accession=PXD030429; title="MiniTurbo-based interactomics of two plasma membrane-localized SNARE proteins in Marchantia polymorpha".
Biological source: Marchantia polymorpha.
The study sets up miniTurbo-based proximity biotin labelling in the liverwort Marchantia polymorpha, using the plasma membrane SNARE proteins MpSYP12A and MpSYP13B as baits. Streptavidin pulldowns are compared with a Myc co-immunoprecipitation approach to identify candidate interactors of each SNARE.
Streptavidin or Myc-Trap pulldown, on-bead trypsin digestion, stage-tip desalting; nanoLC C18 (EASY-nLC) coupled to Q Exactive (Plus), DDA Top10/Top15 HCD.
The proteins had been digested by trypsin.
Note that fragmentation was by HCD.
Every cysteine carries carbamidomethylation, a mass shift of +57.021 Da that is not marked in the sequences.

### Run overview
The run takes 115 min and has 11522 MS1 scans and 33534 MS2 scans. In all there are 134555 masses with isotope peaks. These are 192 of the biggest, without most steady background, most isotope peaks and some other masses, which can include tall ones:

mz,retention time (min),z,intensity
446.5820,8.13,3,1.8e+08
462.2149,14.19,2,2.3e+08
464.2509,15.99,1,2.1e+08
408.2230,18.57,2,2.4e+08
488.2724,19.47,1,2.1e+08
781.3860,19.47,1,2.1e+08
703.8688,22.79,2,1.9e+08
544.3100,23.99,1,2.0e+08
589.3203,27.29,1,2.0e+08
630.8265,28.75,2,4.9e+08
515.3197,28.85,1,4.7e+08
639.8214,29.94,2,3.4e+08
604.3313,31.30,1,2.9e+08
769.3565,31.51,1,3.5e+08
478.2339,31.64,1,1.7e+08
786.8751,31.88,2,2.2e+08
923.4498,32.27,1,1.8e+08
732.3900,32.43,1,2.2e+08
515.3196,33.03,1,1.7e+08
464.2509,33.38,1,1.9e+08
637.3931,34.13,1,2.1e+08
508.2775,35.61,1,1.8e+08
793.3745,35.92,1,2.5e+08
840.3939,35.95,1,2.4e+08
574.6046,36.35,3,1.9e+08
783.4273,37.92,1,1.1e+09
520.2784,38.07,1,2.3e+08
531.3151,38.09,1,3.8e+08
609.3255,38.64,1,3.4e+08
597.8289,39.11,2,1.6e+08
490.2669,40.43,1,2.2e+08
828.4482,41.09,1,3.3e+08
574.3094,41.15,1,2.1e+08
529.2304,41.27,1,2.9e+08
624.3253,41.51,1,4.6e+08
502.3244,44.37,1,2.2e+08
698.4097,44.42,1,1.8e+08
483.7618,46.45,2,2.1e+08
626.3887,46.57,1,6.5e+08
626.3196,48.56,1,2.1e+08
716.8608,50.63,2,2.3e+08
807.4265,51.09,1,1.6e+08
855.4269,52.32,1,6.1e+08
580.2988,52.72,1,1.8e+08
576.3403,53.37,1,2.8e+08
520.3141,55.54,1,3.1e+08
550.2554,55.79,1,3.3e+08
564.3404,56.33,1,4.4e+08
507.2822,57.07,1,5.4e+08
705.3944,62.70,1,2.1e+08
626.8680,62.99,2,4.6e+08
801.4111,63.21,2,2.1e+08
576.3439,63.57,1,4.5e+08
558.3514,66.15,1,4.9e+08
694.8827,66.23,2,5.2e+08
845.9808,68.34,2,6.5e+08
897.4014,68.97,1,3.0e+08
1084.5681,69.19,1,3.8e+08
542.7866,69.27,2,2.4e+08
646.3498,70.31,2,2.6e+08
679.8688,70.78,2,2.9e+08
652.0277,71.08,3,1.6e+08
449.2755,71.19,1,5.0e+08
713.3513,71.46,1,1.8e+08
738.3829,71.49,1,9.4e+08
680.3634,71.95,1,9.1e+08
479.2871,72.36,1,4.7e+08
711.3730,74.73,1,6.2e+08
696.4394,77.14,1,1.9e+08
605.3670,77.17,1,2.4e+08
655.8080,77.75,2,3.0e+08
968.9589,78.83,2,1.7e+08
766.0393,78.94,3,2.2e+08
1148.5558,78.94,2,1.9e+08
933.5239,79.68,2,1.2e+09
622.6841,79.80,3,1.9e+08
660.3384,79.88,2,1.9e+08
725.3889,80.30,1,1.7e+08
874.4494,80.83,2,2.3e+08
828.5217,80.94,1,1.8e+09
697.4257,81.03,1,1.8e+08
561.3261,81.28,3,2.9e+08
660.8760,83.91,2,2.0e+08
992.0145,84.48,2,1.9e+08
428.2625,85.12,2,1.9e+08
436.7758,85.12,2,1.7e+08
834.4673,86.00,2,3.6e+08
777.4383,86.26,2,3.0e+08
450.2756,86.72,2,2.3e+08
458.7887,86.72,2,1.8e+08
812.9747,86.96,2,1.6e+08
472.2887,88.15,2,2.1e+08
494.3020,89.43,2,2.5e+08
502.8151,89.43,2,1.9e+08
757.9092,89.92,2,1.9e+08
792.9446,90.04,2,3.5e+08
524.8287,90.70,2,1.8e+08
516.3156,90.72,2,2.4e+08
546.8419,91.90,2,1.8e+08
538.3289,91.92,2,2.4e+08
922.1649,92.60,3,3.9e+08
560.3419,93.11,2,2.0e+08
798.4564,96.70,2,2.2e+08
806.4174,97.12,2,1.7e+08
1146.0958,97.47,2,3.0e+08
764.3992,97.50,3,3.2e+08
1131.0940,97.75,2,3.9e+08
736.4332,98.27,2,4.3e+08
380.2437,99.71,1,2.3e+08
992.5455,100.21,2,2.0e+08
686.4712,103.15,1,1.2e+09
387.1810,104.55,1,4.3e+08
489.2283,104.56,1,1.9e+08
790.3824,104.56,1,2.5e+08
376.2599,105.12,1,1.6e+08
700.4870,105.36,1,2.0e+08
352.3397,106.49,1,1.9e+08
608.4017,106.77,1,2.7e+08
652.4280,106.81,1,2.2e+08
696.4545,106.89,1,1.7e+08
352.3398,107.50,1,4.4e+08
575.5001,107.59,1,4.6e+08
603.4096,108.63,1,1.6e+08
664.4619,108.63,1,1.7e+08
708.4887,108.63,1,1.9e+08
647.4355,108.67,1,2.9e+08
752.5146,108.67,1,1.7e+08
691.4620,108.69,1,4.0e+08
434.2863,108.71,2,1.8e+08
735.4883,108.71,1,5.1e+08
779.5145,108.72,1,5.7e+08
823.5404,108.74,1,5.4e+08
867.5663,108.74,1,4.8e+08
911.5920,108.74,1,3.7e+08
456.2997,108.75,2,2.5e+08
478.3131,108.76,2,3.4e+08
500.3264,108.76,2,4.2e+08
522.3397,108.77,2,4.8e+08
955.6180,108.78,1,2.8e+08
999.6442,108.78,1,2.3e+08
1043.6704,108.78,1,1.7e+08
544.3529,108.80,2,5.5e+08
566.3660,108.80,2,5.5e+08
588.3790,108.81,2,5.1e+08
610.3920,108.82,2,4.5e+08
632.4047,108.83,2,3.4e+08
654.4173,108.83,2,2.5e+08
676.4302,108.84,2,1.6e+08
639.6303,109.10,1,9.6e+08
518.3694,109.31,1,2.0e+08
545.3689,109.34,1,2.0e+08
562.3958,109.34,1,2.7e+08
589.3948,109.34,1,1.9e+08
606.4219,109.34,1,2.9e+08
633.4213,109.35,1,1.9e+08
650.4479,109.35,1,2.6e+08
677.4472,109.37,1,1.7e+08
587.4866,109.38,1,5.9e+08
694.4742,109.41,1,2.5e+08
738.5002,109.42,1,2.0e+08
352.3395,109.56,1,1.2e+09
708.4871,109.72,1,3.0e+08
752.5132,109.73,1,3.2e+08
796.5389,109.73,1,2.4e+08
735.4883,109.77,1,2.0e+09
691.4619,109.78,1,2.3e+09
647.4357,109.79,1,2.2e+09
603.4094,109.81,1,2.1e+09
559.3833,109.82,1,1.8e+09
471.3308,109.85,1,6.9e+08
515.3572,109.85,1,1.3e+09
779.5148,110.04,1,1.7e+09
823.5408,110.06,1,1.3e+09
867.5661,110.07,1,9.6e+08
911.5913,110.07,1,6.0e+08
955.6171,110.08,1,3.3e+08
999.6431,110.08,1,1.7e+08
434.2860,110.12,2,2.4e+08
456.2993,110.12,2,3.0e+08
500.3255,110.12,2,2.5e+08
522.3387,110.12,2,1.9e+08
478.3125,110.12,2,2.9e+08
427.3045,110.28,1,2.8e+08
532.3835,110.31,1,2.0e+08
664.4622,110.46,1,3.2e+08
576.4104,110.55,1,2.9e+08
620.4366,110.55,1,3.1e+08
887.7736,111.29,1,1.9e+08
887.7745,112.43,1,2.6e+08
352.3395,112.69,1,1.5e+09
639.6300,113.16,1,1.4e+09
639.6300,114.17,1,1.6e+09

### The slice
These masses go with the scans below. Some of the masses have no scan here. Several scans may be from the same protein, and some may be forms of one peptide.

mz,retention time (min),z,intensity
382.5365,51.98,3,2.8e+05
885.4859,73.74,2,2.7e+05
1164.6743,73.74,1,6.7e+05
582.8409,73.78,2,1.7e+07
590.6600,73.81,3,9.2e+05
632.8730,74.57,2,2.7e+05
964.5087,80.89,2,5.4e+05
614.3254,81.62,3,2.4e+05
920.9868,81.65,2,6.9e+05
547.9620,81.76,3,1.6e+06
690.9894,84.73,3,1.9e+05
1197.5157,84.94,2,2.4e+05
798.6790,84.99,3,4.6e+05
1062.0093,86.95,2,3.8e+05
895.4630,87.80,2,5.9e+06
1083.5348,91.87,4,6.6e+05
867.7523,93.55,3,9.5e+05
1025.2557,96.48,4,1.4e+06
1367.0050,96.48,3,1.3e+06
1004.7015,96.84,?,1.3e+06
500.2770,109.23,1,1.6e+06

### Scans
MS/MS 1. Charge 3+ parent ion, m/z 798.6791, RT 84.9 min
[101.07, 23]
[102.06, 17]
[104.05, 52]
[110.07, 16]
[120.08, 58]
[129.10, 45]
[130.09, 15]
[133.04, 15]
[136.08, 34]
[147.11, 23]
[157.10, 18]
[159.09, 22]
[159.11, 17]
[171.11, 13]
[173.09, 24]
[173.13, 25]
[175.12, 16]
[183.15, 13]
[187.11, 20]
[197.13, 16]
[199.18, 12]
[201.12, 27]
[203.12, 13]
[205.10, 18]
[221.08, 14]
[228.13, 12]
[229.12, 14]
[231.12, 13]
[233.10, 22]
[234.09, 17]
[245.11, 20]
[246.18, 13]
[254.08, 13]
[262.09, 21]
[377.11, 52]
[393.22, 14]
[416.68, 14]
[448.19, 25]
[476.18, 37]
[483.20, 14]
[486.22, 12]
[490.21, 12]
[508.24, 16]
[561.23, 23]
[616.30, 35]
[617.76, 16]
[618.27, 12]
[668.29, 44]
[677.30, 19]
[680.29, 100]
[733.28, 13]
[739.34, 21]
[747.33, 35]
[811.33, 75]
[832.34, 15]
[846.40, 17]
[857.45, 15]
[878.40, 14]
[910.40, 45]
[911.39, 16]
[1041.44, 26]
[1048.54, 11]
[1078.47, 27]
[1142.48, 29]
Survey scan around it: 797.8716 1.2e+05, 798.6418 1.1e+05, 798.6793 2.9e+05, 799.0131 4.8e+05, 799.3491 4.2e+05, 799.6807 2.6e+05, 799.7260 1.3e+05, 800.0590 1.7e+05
Peak identities:
y1 147.11
y2 246.18
y3 393.22
y4 508.24
y6 680.29
y7 811.33
y8 910.40
y9 1041.44
b2 262.09
b3 377.11
b4 476.18
y1-H2O 129.10
y1-NH3 130.09
y6-CH4SO 616.30
y7-CH4SO 747.33
b7-H2O 733.28
a1 133.04
a2 234.09
a4 448.19
imm. M 104.05
Best candidate: CTDVSSTVDSSLTMVMGDDM(+15.99)VK (confidence 0.99)
From: Glyceraldehyde-3-phosphate dehydrogenase (AXG93_4577s1050, A0A176W4W7)

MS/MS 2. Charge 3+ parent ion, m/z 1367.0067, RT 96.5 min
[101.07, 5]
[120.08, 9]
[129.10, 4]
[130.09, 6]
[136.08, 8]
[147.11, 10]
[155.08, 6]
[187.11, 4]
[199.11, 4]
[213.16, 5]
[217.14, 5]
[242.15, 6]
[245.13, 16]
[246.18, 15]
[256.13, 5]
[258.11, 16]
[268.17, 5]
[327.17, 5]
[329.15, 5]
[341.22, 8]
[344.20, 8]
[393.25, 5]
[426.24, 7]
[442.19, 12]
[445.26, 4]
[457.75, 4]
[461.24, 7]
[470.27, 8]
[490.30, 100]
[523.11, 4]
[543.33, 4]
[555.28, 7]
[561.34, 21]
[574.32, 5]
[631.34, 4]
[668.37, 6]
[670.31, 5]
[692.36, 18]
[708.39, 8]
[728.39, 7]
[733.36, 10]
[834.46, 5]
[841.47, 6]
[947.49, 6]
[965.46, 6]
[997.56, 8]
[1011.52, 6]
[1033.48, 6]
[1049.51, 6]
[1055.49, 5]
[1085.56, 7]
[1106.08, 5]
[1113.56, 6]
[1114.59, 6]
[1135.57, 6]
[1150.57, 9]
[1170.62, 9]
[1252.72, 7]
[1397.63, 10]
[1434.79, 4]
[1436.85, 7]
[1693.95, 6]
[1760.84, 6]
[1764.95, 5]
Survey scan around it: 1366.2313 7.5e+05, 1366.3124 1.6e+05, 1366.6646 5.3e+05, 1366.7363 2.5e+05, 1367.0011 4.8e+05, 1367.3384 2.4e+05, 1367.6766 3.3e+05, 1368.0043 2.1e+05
Peak identities:
y1 147.11
y2 246.18
y3 393.25
y4 490.30
y5 561.34
y7 834.46
b2 155.08
b3 268.17
b7 728.39
b8 841.47
b10 997.56
y1-H2O 129.10
y1-NH3 130.09
internal PT 199.11
internal VI 213.16
internal PF-CO 217.14
internal QI 242.15
internal PF 245.13
internal EQ 258.11
internal PFV 344.20
internal PSEQ 442.19
internal PTYV 461.24
internal PSEQI 555.28
internal PTYVI 574.32
internal PTYVIG 631.34
imm. Q 101.07
imm. F 120.08
imm. Y 136.08
Best candidate: GPIPTYVIGVNEELYDPSEQIISNASCTTNCLAPFVK isolated at M+2 (confidence 0.85)
From: Glyceraldehyde-3-phosphate dehydrogenase (AXG93_4577s1050, A0A176W4W7)

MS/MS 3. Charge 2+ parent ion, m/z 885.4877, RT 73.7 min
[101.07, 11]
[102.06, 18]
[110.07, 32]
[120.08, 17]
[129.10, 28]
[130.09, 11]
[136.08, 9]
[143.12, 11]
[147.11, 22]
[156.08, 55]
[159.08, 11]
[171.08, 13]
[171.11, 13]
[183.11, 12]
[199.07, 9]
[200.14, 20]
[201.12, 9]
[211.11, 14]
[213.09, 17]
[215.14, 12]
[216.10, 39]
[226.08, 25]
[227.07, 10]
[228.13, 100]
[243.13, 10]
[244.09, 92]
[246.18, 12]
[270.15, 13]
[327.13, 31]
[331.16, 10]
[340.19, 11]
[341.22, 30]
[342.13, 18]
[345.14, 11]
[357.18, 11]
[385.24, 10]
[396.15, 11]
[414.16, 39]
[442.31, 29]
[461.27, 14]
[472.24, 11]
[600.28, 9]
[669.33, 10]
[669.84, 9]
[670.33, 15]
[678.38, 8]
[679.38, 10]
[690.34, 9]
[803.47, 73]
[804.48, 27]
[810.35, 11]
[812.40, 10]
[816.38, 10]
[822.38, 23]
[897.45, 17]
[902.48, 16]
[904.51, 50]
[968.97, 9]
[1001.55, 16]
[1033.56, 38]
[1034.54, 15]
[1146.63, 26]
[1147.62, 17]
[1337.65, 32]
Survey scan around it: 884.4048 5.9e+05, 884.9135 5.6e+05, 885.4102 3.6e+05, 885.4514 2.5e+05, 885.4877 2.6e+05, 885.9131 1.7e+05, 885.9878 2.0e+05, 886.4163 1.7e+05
Peak identities:
y1 147.11
y2 246.18
y5 461.27
y7 690.34
y9 902.48
y10 1001.55
b3 331.16
b6 670.33
y1-H2O 129.10
y1-NH3 130.09
imm. E 102.06
Best candidate: KDSPLEVVVINDTGGVK (confidence 0.90)
From: Glyceraldehyde-3-phosphate dehydrogenase (AXG93_4577s1050, A0A176W4W7)

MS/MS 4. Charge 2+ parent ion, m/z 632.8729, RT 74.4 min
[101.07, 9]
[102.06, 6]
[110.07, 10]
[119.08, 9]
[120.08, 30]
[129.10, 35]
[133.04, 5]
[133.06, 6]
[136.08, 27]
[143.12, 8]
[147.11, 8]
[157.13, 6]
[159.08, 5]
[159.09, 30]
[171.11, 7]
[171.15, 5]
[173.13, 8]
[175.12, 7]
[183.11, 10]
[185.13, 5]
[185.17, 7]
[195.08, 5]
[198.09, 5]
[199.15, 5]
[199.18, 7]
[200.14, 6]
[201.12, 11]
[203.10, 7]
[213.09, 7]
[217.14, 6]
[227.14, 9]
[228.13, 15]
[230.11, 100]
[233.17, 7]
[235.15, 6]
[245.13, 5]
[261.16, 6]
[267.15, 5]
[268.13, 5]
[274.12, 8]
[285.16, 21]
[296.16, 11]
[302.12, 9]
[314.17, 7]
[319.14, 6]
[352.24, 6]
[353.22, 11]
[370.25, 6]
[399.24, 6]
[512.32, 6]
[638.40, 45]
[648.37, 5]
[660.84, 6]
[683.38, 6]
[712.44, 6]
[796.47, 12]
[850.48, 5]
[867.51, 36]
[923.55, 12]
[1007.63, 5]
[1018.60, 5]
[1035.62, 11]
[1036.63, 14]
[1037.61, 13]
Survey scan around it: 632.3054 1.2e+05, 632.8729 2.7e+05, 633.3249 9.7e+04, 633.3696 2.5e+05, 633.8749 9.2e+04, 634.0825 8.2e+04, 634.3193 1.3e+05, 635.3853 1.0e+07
Peak identities:
y1 133.06
y2 230.11
y6 683.38
y7 796.47
y8 867.51
y10 1037.61
b2 228.13
b3 285.16
y2-NH3 213.09
y8-NH3 850.48
b3-H2O 267.15
b3-NH3 268.13
b10-NH3 1018.60
a2 200.14
internal PTP 296.16
Best candidate: LNGIALRVPTPN (confidence 0.99)
From: Glyceraldehyde-3-phosphate dehydrogenase (AXG93_4577s1050, A0A176W4W7)

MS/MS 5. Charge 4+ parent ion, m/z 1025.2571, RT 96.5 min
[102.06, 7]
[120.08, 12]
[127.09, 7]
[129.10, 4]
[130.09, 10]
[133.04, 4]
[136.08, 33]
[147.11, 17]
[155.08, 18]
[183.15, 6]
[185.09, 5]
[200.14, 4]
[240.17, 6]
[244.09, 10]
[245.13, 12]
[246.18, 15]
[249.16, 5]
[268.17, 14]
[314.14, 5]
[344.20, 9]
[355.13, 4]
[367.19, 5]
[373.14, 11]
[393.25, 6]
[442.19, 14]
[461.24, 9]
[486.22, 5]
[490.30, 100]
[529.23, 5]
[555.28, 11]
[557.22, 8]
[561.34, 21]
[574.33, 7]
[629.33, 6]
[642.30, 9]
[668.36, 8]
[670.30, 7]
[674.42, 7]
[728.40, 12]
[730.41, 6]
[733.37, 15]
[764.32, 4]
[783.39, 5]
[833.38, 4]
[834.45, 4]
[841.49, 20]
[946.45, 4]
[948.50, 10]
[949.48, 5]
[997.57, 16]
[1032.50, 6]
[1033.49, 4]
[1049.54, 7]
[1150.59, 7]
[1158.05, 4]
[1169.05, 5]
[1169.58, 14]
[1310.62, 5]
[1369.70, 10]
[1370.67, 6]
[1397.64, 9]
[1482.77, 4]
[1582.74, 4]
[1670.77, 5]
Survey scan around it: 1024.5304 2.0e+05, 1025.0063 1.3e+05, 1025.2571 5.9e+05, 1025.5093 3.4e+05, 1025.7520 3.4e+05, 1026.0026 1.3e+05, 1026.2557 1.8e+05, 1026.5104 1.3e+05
Peak identities:
y1 147.11
y2 246.18
y3 393.25
y4 490.30
y5 561.34
y6 674.42
y7 834.45
y8 948.50
y9 1049.54
y10 1150.59
y11 1310.62
y12 1397.64
y14 1582.74
y21(2+) 1169.05
b2 155.08
b3 268.17
b6 629.33
b7 728.40
b8 841.49
b10 997.57
b13 1369.70
b14 1482.77
y1-H2O 129.10
y1-NH3 130.09
y9-NH3 1032.50
a2 127.09
a3 240.17
internal PS 185.09
internal NE 244.09
internal PF 245.13
internal PSE 314.14
internal PFV 344.20
internal NEE-H2O 355.13
internal NEE 373.14
internal PSEQ 442.19
internal PTYV 461.24
internal NEEL 486.22
internal PSEQI 555.28
internal PTYVI 574.33
internal PSEQII 668.36
imm. E 102.06
imm. F 120.08
imm. C(cam) 133.04
imm. Y 136.08
Best candidate: GPIPTYVIGVNEELYDPSEQIISNASCTTNCLAPFVK isolated at M+1 (confidence 0.98)
From: Glyceraldehyde-3-phosphate dehydrogenase (AXG93_4577s1050, A0A176W4W7)

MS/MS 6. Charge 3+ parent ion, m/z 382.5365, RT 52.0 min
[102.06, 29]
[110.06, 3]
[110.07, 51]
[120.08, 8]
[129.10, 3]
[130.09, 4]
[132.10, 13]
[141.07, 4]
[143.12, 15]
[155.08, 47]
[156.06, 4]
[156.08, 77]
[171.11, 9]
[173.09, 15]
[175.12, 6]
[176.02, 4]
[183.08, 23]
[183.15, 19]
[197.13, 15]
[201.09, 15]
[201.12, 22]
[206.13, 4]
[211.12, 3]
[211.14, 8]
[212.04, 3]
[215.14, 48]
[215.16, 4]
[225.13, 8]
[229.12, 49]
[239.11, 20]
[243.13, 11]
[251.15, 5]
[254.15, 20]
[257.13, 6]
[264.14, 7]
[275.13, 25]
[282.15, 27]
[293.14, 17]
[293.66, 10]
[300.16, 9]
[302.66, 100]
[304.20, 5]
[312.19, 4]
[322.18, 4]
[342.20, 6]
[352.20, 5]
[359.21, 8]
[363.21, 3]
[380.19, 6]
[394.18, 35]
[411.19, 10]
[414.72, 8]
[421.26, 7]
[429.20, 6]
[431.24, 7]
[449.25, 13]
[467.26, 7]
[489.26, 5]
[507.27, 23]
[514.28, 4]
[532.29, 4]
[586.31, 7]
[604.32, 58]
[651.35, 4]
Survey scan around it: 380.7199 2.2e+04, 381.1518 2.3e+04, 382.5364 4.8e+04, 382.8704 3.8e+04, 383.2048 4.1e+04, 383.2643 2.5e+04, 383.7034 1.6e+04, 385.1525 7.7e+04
Peak identities:
y1 156.08
y2 293.14
y3 394.18
y4 507.27
y5 604.32
y5(2+) 302.66
y6(2+) 359.21
b2 201.09
b3 300.16
b4 429.20
y2-H2O 275.13
y4-H2O 489.26
y5-H2O 586.31
y5-H2O(2+) 293.66
y7-H2O(2+) 414.72
b2-H2O 183.08
b3-H2O 282.15
b4-H2O 411.19
a1 102.06
a2 173.09
internal AV-CO 143.12
internal AV 171.11
internal LP-CO 183.15
internal LT-H2O 197.13
internal VE-CO 201.12
internal TH-CO 211.12
internal LP 211.14
internal LT 215.14
internal EL-H2O 225.13
internal VE 229.12
internal TH 239.11
internal EL 243.13
internal PLT 312.19
internal VEL 342.20
internal LTH 352.20
internal PLTH 449.25
imm. H 110.07
Best candidate: EAVELPLTHH (confidence 0.99)
From: 26S proteasome regulatory subunit 6B homolog (AXG93_3310s1180, A0A176W110)

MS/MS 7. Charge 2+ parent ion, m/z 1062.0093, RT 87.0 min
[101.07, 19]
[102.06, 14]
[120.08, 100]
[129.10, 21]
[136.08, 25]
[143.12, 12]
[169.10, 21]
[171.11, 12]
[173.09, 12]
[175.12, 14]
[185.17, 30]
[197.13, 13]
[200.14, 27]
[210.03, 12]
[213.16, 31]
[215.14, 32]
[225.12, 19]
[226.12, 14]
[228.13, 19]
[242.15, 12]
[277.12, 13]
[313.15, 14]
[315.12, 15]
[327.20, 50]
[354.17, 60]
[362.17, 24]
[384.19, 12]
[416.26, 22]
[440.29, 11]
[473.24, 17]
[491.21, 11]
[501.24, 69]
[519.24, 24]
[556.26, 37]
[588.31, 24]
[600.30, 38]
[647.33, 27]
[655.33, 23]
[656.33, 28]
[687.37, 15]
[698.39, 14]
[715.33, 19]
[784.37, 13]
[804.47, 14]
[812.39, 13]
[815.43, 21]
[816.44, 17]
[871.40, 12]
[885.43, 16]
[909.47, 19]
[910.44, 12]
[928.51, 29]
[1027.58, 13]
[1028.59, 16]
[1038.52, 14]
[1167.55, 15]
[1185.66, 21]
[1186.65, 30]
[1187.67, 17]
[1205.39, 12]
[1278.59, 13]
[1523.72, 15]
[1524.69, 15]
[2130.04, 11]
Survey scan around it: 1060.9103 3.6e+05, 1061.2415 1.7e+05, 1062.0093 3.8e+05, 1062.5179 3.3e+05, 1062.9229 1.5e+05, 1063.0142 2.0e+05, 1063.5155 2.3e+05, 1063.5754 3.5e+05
Peak identities:
y4 519.24
y5 647.33
y7 909.47
y8 1038.52
y9 1167.55
y12 1523.72
y14(2+) 885.43
b2 225.12
b3 354.17
b4 501.24
b5 600.30
b6 715.33
y1-H2O 129.10
y10-NH3 1278.59
a2 197.13
a4 473.24
internal FVD 362.17
internal EFVD 491.21
imm. Q 101.07
imm. E 102.06
imm. F 120.08
imm. Y 136.08
Best candidate: (-17.03)-QLEFVDIQEEYVKDEQK (confidence 0.99)
From: 26S proteasome regulatory subunit 6B homolog (AXG93_3310s1180, A0A176W110)

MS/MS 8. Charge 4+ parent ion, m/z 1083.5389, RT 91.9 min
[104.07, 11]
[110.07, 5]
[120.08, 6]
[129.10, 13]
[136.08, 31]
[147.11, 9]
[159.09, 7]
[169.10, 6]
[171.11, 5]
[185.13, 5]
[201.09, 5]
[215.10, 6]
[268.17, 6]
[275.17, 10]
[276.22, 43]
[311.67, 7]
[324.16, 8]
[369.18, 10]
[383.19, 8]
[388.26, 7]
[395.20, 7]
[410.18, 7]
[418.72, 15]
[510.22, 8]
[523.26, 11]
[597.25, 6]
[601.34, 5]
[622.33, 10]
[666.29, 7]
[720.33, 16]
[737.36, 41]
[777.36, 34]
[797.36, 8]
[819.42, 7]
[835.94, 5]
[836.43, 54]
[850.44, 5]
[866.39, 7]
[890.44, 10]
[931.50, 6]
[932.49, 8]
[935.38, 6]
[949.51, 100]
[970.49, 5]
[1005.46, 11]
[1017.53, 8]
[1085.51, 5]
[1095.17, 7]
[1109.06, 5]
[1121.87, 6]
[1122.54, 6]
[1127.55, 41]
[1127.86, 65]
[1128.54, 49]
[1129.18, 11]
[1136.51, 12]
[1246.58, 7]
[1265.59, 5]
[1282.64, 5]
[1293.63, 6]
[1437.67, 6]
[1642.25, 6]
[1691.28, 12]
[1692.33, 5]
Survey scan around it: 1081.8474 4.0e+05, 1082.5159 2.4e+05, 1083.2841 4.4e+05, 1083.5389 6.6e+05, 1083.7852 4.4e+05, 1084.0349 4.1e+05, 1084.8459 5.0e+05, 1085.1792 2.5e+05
Peak identities:
y1 147.11
y2 275.17
y3 388.26
y6 720.33
y7 777.36
y8 890.44
y9 1005.46
y10 1136.51
y19(2+) 1085.51
y30(2+) 1642.25
y30(3+) 1095.17
y31(3+) 1127.55
b4 410.18
b5 523.26
b6 622.33
b6(2+) 311.67
b7 737.36
b7(2+) 369.18
b8 836.43
b8(2+) 418.72
b9 949.51
y1-H2O 129.10
b9-H2O 931.50
b9-NH3 932.49
internal IG 171.11
internal AL 185.13
internal EA 201.09
internal VD 215.10
internal PPE 324.16
internal PPEA 395.20
internal PPEAD 510.22
internal PPEADS 597.25
imm. H 110.07
imm. Y 136.08
Best candidate: HSNALVDVLPPEADSSISLLTQSEKPDVSYMDIGGCDIQK isolated at M+2 (confidence 0.90)
From: 26S proteasome regulatory subunit 6B homolog (AXG93_3310s1180, A0A176W110)

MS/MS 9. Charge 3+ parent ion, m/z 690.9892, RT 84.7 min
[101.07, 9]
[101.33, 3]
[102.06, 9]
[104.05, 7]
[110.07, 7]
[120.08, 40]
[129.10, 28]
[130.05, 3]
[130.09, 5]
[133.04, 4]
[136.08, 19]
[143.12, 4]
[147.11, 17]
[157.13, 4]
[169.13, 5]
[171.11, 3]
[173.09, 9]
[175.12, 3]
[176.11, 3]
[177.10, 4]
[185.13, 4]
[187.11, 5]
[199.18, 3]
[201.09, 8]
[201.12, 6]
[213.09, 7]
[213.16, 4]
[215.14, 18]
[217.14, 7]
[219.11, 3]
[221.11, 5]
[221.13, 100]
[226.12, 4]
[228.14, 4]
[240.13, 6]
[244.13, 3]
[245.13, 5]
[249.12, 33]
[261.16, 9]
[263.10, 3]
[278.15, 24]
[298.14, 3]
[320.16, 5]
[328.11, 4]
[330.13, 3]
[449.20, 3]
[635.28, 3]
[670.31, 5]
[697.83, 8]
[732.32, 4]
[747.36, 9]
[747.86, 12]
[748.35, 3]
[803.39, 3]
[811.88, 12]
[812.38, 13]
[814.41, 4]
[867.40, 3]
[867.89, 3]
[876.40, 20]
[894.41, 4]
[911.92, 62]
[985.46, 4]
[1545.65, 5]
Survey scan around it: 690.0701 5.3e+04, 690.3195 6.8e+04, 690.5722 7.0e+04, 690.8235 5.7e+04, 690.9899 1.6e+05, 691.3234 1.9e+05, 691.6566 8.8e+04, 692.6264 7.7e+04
Peak identities:
y1 147.11
y2 278.15
y6 635.28
y13(2+) 697.83
y14(2+) 747.36
y15(2+) 811.88
y16(2+) 876.40
y17(2+) 911.92
y18(2+) 985.46
b2 249.12
b3 320.16
b4 449.20
y1-H2O 129.10
y1-NH3 130.09
y16-H2O(2+) 867.40
y16-NH3(2+) 867.89
a2 221.13
internal AE-CO 173.09
internal AE 201.09
internal FA 219.11
internal AEE 330.13
imm. E 102.06
imm. M 104.05
imm. F 120.08
y14(2+)+i 747.86
y15(2+)+i 812.38
Best candidate: TFAEEVNAAFREAANGDMK (confidence 0.99)
From: Glyceraldehyde-3-phosphate dehydrogenase (AXG93_4577s1050, A0A176W4W7)

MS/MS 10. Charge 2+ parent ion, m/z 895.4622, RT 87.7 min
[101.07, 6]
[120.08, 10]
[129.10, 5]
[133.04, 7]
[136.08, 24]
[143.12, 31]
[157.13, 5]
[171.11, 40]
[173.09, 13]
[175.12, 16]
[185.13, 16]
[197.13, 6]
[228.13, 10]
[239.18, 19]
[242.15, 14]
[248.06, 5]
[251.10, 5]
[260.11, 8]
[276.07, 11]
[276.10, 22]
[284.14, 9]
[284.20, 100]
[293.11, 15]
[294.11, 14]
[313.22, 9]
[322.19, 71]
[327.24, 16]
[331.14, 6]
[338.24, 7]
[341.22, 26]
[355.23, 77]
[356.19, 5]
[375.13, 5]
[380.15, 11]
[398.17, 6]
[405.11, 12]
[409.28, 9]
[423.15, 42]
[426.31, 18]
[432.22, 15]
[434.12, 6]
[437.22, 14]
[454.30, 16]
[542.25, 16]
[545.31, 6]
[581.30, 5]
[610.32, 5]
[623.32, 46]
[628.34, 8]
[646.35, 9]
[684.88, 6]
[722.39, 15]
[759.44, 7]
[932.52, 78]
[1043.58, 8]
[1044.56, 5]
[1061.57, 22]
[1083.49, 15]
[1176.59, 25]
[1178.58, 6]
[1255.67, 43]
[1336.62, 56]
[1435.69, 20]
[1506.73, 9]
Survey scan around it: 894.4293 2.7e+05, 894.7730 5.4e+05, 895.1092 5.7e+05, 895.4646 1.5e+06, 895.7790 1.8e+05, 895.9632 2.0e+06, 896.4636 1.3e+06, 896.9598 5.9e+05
Peak identities:
y1 175.12
y2 322.19
y3 437.22
y5 623.32
y6 722.39
y8 932.52
y9 1061.57
y10 1176.59
y11 1336.62
y12 1435.69
y13 1506.73
b2 171.11
b3 284.20
b4 355.23
b5 454.30
a2 143.12
a4 327.24
a5 426.31
internal LA-CO 157.13
internal LA 185.13
internal VC 260.11
internal CD 276.07
internal AVC 331.14
internal VCD 375.13
internal CDE 405.11
imm. F 120.08
imm. C(cam) 133.04
Best candidate: GILAVCDEPLVSVDFR (confidence 0.99)
From: Glyceraldehyde-3-phosphate dehydrogenase (AXG93_4577s1050, A0A176W4W7)

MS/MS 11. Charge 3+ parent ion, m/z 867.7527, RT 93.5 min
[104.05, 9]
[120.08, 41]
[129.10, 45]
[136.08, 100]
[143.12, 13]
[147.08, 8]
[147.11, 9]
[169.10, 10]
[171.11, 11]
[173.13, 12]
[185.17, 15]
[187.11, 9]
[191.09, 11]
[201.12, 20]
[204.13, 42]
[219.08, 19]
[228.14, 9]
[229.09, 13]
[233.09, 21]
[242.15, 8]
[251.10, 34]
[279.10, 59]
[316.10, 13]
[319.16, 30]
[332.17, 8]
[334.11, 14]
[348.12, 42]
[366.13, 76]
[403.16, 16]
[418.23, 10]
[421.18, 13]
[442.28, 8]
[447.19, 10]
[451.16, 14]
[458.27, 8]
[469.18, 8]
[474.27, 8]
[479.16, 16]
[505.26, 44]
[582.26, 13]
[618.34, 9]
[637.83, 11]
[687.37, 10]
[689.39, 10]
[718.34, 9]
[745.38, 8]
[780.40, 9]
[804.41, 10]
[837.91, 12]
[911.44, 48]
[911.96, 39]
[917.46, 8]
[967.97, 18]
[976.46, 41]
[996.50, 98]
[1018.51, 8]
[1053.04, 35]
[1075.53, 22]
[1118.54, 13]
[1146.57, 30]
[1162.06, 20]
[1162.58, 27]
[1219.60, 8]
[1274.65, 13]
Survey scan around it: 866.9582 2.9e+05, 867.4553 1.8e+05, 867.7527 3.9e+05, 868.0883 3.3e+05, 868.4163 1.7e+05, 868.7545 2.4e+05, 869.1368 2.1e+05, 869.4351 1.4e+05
Peak identities:
y1 147.11
y2 204.13
y3 319.16
y4 418.23
y5 505.26
y6 618.34
y7 689.39
y8 804.41
y10 976.46
y11 1075.53
y12 1146.57
y13 1274.65
y13(2+) 637.83
y14(2+) 687.37
y16(2+) 780.40
y17(2+) 837.91
y18(2+) 911.44
y20(2+) 996.50
y21(2+) 1053.04
y24(2+) 1219.60
b2 279.10
b3 366.13
y1-H2O 129.10
y2-NH3 187.11
b3-H2O 348.12
b4-H2O 479.16
a2 251.10
internal LG-CO 143.12
internal LG 171.11
internal IS-CO 173.13
internal SM-CO 191.09
internal IS 201.12
internal SM 219.08
internal AVG 228.14
internal DSM-H2O 316.10
internal SML 332.17
internal DSM 334.11
internal DSML 447.19
imm. M 104.05
imm. F 120.08
imm. Y 136.08
Best candidate: YDSMLGIFDADVKAVGDDAISVDGK (confidence 0.99)
From: Glyceraldehyde-3-phosphate dehydrogenase (AXG93_4577s1050, A0A176W4W7)

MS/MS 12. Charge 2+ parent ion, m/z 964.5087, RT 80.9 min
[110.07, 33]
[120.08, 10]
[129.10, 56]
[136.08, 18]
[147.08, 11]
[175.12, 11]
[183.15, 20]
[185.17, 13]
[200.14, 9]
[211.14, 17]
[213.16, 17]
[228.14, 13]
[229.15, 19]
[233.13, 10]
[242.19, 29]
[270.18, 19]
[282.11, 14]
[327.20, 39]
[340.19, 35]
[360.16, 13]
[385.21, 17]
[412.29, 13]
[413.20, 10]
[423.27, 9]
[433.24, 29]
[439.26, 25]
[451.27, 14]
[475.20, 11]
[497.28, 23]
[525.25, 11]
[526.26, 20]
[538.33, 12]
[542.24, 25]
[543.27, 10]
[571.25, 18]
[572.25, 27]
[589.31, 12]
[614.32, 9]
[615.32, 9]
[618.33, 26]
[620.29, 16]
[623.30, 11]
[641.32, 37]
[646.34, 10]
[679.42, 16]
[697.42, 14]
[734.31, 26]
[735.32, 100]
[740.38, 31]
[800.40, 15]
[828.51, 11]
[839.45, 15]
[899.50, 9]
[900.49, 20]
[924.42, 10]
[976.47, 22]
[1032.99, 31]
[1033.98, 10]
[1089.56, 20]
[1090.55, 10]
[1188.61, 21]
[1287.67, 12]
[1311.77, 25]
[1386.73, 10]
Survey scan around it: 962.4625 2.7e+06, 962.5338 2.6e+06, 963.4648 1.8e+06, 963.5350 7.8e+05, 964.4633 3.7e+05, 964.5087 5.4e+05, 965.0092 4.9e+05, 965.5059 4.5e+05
Peak identities:
y4 433.24
y7 646.34
y10 976.47
y11 1089.56
y12 1188.61
y13 1287.67
y14 1386.73
b4 413.20
b5 542.24
b6 641.32
b7 740.38
b8 839.45
b3-H2O 282.11
b6-H2O 623.30
a4 385.21
internal VIN 327.20
internal PLE 340.19
internal PLEVV 538.33
Best candidate: DSPLEVVVINDTGGVKQAS (confidence 0.90)
From: Glyceraldehyde-3-phosphate dehydrogenase (AXG93_4577s1050, A0A176W4W7)

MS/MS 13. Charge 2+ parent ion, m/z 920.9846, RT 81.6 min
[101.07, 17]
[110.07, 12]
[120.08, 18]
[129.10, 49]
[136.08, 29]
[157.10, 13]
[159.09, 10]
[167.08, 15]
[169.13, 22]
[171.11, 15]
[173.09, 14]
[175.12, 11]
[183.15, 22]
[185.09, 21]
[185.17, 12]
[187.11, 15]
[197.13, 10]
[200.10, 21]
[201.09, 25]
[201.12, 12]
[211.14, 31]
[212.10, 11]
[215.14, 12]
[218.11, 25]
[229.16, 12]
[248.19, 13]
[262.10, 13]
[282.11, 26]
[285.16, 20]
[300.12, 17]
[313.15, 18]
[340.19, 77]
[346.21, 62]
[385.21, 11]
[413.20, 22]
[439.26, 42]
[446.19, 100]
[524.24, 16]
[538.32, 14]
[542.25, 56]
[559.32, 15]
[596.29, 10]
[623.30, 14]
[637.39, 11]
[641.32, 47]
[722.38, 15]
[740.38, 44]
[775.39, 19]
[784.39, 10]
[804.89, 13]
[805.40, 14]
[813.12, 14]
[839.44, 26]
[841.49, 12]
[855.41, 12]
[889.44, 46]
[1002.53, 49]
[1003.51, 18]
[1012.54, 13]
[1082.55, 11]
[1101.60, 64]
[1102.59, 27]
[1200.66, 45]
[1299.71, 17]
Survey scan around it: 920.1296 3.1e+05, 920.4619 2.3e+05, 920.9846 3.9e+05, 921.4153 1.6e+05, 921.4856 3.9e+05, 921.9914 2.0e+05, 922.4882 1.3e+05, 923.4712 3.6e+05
Relative to scan 12, this peptide measures about 87.05 Da lighter. Shared peaks include scan 12's b4, b5, b6, b7 and b8. Shifted by that mass: that scan's y10 to 889.44 (y9 here), y11 to 1002.53 (y10 here), y14 to 1299.71 (y13 here).
Peak identities:
y2 218.11
y3 346.21
y6 559.32
y8 775.39
y9 889.44
y10 1002.53
y11 1101.60
y12 1200.66
y13 1299.71
b3 300.12
b4 413.20
b5 542.25
b6 641.32
b7 740.38
b8 839.44
y2-H2O 200.10
y2-NH3 201.09
b3-H2O 282.11
b5-H2O 524.24
b6-H2O 623.30
b7-H2O 722.38
a4 385.21
internal GV-CO 129.10
internal GV 157.10
internal SP-H2O 167.08
internal PL-CO 183.15
internal SP 185.09
internal PL 211.14
internal PLE 340.19
internal PLEV 439.26
internal PLEVV 538.32
internal PLEVVV 637.39
imm. Q 101.07
Best candidate: DSPLEVVVINDTGGVKQA (confidence 0.99)
From: Glyceraldehyde-3-phosphate dehydrogenase (AXG93_4577s1050, A0A176W4W7)

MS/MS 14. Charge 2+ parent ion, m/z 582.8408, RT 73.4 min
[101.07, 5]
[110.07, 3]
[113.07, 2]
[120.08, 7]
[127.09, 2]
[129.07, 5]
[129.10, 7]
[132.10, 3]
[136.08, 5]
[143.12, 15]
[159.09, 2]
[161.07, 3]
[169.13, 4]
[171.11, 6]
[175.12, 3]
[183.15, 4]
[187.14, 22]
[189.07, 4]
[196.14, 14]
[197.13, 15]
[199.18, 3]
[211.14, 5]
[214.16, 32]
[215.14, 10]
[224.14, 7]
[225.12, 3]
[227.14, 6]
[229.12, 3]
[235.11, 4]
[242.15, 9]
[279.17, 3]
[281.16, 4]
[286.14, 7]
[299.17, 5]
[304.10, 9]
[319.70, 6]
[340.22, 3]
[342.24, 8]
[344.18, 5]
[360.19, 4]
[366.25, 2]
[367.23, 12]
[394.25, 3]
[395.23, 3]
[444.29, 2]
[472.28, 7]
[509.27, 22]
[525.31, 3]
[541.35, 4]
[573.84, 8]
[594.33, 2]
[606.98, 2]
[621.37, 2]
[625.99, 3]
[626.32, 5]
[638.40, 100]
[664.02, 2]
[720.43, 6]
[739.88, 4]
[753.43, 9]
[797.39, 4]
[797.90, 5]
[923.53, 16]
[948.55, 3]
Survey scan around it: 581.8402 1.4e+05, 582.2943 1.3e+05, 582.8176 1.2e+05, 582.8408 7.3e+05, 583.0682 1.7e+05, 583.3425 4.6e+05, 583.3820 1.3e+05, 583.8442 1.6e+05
Peak identities:
y1 132.10
y4 444.29
y5 541.35
y6 638.40
y6(2+) 319.70
y7 753.43
y9 923.53
b2 242.15
b3 299.17
y6-NH3 621.37
b2-H2O 224.14
b2-NH3 225.12
b3-H2O 281.16
b4-H2O 394.25
b4-NH3 395.23
b5-H2O 509.27
a1 101.07
a2 214.16
prec-H2O(2+) 573.84
internal IG-CO 143.12
internal IG 171.11
internal ID 229.12
internal GID 286.14
Best candidate: QIGIDPPRGVL (confidence 0.99)
From: 26S proteasome regulatory subunit 6B homolog (AXG93_3310s1180, A0A176W110)

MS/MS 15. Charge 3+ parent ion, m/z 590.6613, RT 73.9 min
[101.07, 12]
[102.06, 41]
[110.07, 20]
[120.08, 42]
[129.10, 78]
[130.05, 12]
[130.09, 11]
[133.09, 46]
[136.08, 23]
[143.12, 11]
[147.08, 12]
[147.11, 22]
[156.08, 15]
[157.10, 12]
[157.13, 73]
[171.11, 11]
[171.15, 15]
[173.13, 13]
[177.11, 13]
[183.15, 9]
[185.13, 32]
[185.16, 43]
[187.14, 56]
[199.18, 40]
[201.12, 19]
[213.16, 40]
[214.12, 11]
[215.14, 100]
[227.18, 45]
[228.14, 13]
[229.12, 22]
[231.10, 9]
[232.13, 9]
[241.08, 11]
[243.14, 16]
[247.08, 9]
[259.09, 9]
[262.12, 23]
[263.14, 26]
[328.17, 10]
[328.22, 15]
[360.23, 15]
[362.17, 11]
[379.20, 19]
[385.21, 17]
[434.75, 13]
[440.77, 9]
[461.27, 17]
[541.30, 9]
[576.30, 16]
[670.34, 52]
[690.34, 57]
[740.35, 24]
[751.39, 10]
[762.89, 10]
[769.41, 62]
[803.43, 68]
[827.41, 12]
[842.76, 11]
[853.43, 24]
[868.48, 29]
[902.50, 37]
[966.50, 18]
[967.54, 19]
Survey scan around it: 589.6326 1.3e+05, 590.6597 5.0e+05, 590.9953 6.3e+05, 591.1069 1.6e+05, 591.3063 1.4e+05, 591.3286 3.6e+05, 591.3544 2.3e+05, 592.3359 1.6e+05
The same neutral mass as scan 3, at another charge and at about the same time. Shared peaks include scan 3's b6, y1, y5, y7 and y9.
Peak identities:
y1 147.11
y4 360.23
y5 461.27
y6 576.30
y7 690.34
y8 803.43
y9 902.50
b5 541.30
b6 670.34
b7 769.41
b7(2+) 385.21
b8 868.48
b8(2+) 434.75
b9 967.54
b15(2+) 762.89
y1-H2O 129.10
y1-NH3 130.09
b7-H2O 751.39
internal GGV 214.12
imm. E 102.06
Best candidate: KDSPLEVVVINDTGGVK (confidence 0.99)
From: Glyceraldehyde-3-phosphate dehydrogenase (AXG93_4577s1050, A0A176W4W7)

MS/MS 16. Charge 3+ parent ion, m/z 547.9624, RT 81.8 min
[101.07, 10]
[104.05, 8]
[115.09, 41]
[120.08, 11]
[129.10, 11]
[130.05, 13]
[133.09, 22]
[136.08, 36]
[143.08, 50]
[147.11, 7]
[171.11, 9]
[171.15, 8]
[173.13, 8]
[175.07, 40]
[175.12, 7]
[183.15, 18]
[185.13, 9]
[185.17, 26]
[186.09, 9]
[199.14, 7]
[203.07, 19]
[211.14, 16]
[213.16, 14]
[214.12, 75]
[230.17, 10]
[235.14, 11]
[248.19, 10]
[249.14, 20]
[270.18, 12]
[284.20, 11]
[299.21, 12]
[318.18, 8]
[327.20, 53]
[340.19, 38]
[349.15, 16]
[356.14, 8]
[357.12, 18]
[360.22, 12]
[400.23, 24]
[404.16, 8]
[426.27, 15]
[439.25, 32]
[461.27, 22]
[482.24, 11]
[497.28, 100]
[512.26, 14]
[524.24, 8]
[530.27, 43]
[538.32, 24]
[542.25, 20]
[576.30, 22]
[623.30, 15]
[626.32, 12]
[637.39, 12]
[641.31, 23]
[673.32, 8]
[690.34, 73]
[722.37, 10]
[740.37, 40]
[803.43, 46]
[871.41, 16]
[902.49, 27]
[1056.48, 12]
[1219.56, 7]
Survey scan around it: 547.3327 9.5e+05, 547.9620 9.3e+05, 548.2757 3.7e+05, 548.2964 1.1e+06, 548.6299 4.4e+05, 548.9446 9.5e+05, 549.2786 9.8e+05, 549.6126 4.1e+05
Relative to scan 3, this peptide measures about 128.10 Da lighter. The peaks in common include that scan's y1, y5, y7 and y9. Moved by the same mass: that scan's b3 to 203.07 (b2 here), b6 to 542.25 (b5 here).
Peak identities:
y1 147.11
y4 360.22
y5 461.27
y6 576.30
y7 690.34
y8 803.43
y9 902.49
b2 203.07
b5 542.25
b6 641.31
y1-H2O 129.10
y7-NH3 673.32
b5-H2O 524.24
b6-H2O 623.30
b7-H2O 722.37
a2 175.07
internal GGV 214.12
internal VIN 327.20
internal PLE 340.19
internal VVIN 426.27
internal PLEV 439.25
internal PLEVV 538.32
internal PLEVVV 637.39
Best candidate: DSPLEVVVINDTGGVK (confidence 0.99)
From: Glyceraldehyde-3-phosphate dehydrogenase (AXG93_4577s1050, A0A176W4W7)

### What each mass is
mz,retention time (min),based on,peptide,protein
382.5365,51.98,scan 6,EAVELPLTHH,26S proteasome regulatory subunit 6B homolog (A0A176W110)
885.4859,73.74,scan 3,KDSPLEVVVINDTGGVK,Glyceraldehyde-3-phosphate dehydrogenase (A0A176W4W7)
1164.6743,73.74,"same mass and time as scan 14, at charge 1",QIGIDPPRGVL,26S proteasome regulatory subunit 6B homolog (A0A176W110)
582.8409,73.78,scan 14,QIGIDPPRGVL,26S proteasome regulatory subunit 6B homolog (A0A176W110)
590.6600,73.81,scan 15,KDSPLEVVVINDTGGVK,Glyceraldehyde-3-phosphate dehydrogenase (A0A176W4W7)
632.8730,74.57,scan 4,LNGIALRVPTPN,Glyceraldehyde-3-phosphate dehydrogenase (A0A176W4W7)
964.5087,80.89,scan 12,DSPLEVVVINDTGGVKQAS,Glyceraldehyde-3-phosphate dehydrogenase (A0A176W4W7)
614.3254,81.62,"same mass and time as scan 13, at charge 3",DSPLEVVVINDTGGVKQA,Glyceraldehyde-3-phosphate dehydrogenase (A0A176W4W7)
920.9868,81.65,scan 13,DSPLEVVVINDTGGVKQA,Glyceraldehyde-3-phosphate dehydrogenase (A0A176W4W7)
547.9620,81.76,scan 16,DSPLEVVVINDTGGVK,Glyceraldehyde-3-phosphate dehydrogenase (A0A176W4W7)
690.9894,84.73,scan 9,TFAEEVNAAFREAANGDMK,Glyceraldehyde-3-phosphate dehydrogenase (A0A176W4W7)
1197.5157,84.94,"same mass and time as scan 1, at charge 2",CTDVSSTVDSSLTMVMGDDM(+15.99)VK,Glyceraldehyde-3-phosphate dehydrogenase (A0A176W4W7)
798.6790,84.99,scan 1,CTDVSSTVDSSLTMVMGDDM(+15.99)VK,Glyceraldehyde-3-phosphate dehydrogenase (A0A176W4W7)
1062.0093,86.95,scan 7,(-17.03)-QLEFVDIQEEYVKDEQK,26S proteasome regulatory subunit 6B homolog (A0A176W110)
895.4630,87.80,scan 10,GILAVCDEPLVSVDFR,Glyceraldehyde-3-phosphate dehydrogenase (A0A176W4W7)
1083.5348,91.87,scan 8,HSNALVDVLPPEADSSISLLTQSEKPDVSYMDIGGCDIQK isolated at M+2,26S proteasome regulatory subunit 6B homolog (A0A176W110)
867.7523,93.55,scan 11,YDSMLGIFDADVKAVGDDAISVDGK,Glyceraldehyde-3-phosphate dehydrogenase (A0A176W4W7)
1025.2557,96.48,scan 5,GPIPTYVIGVNEELYDPSEQIISNASCTTNCLAPFVK isolated at M+1,Glyceraldehyde-3-phosphate dehydrogenase (A0A176W4W7)
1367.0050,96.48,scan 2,GPIPTYVIGVNEELYDPSEQIISNASCTTNCLAPFVK isolated at M+2,Glyceraldehyde-3-phosphate dehydrogenase (A0A176W4W7)
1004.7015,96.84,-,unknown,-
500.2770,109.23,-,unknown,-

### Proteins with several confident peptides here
- Scans 1, 2, 3, 4, 5, 9, 10, 11, 12, 13, 15 and 16: 10 peptides of Glyceraldehyde-3-phosphate dehydrogenase (AXG93_4577s1050, A0A176W4W7). These scans cover residues 91-110, 115-139, 194-230, 295-306 and 320-376 of its 405 residues.
- Scans 6, 7, 8 and 14: 4 peptides of 26S proteasome regulatory subunit 6B homolog (AXG93_3310s1180, A0A176W110). These scans cover residues 47-63, 132-171, 176-185 and 190-200 of its 415 residues.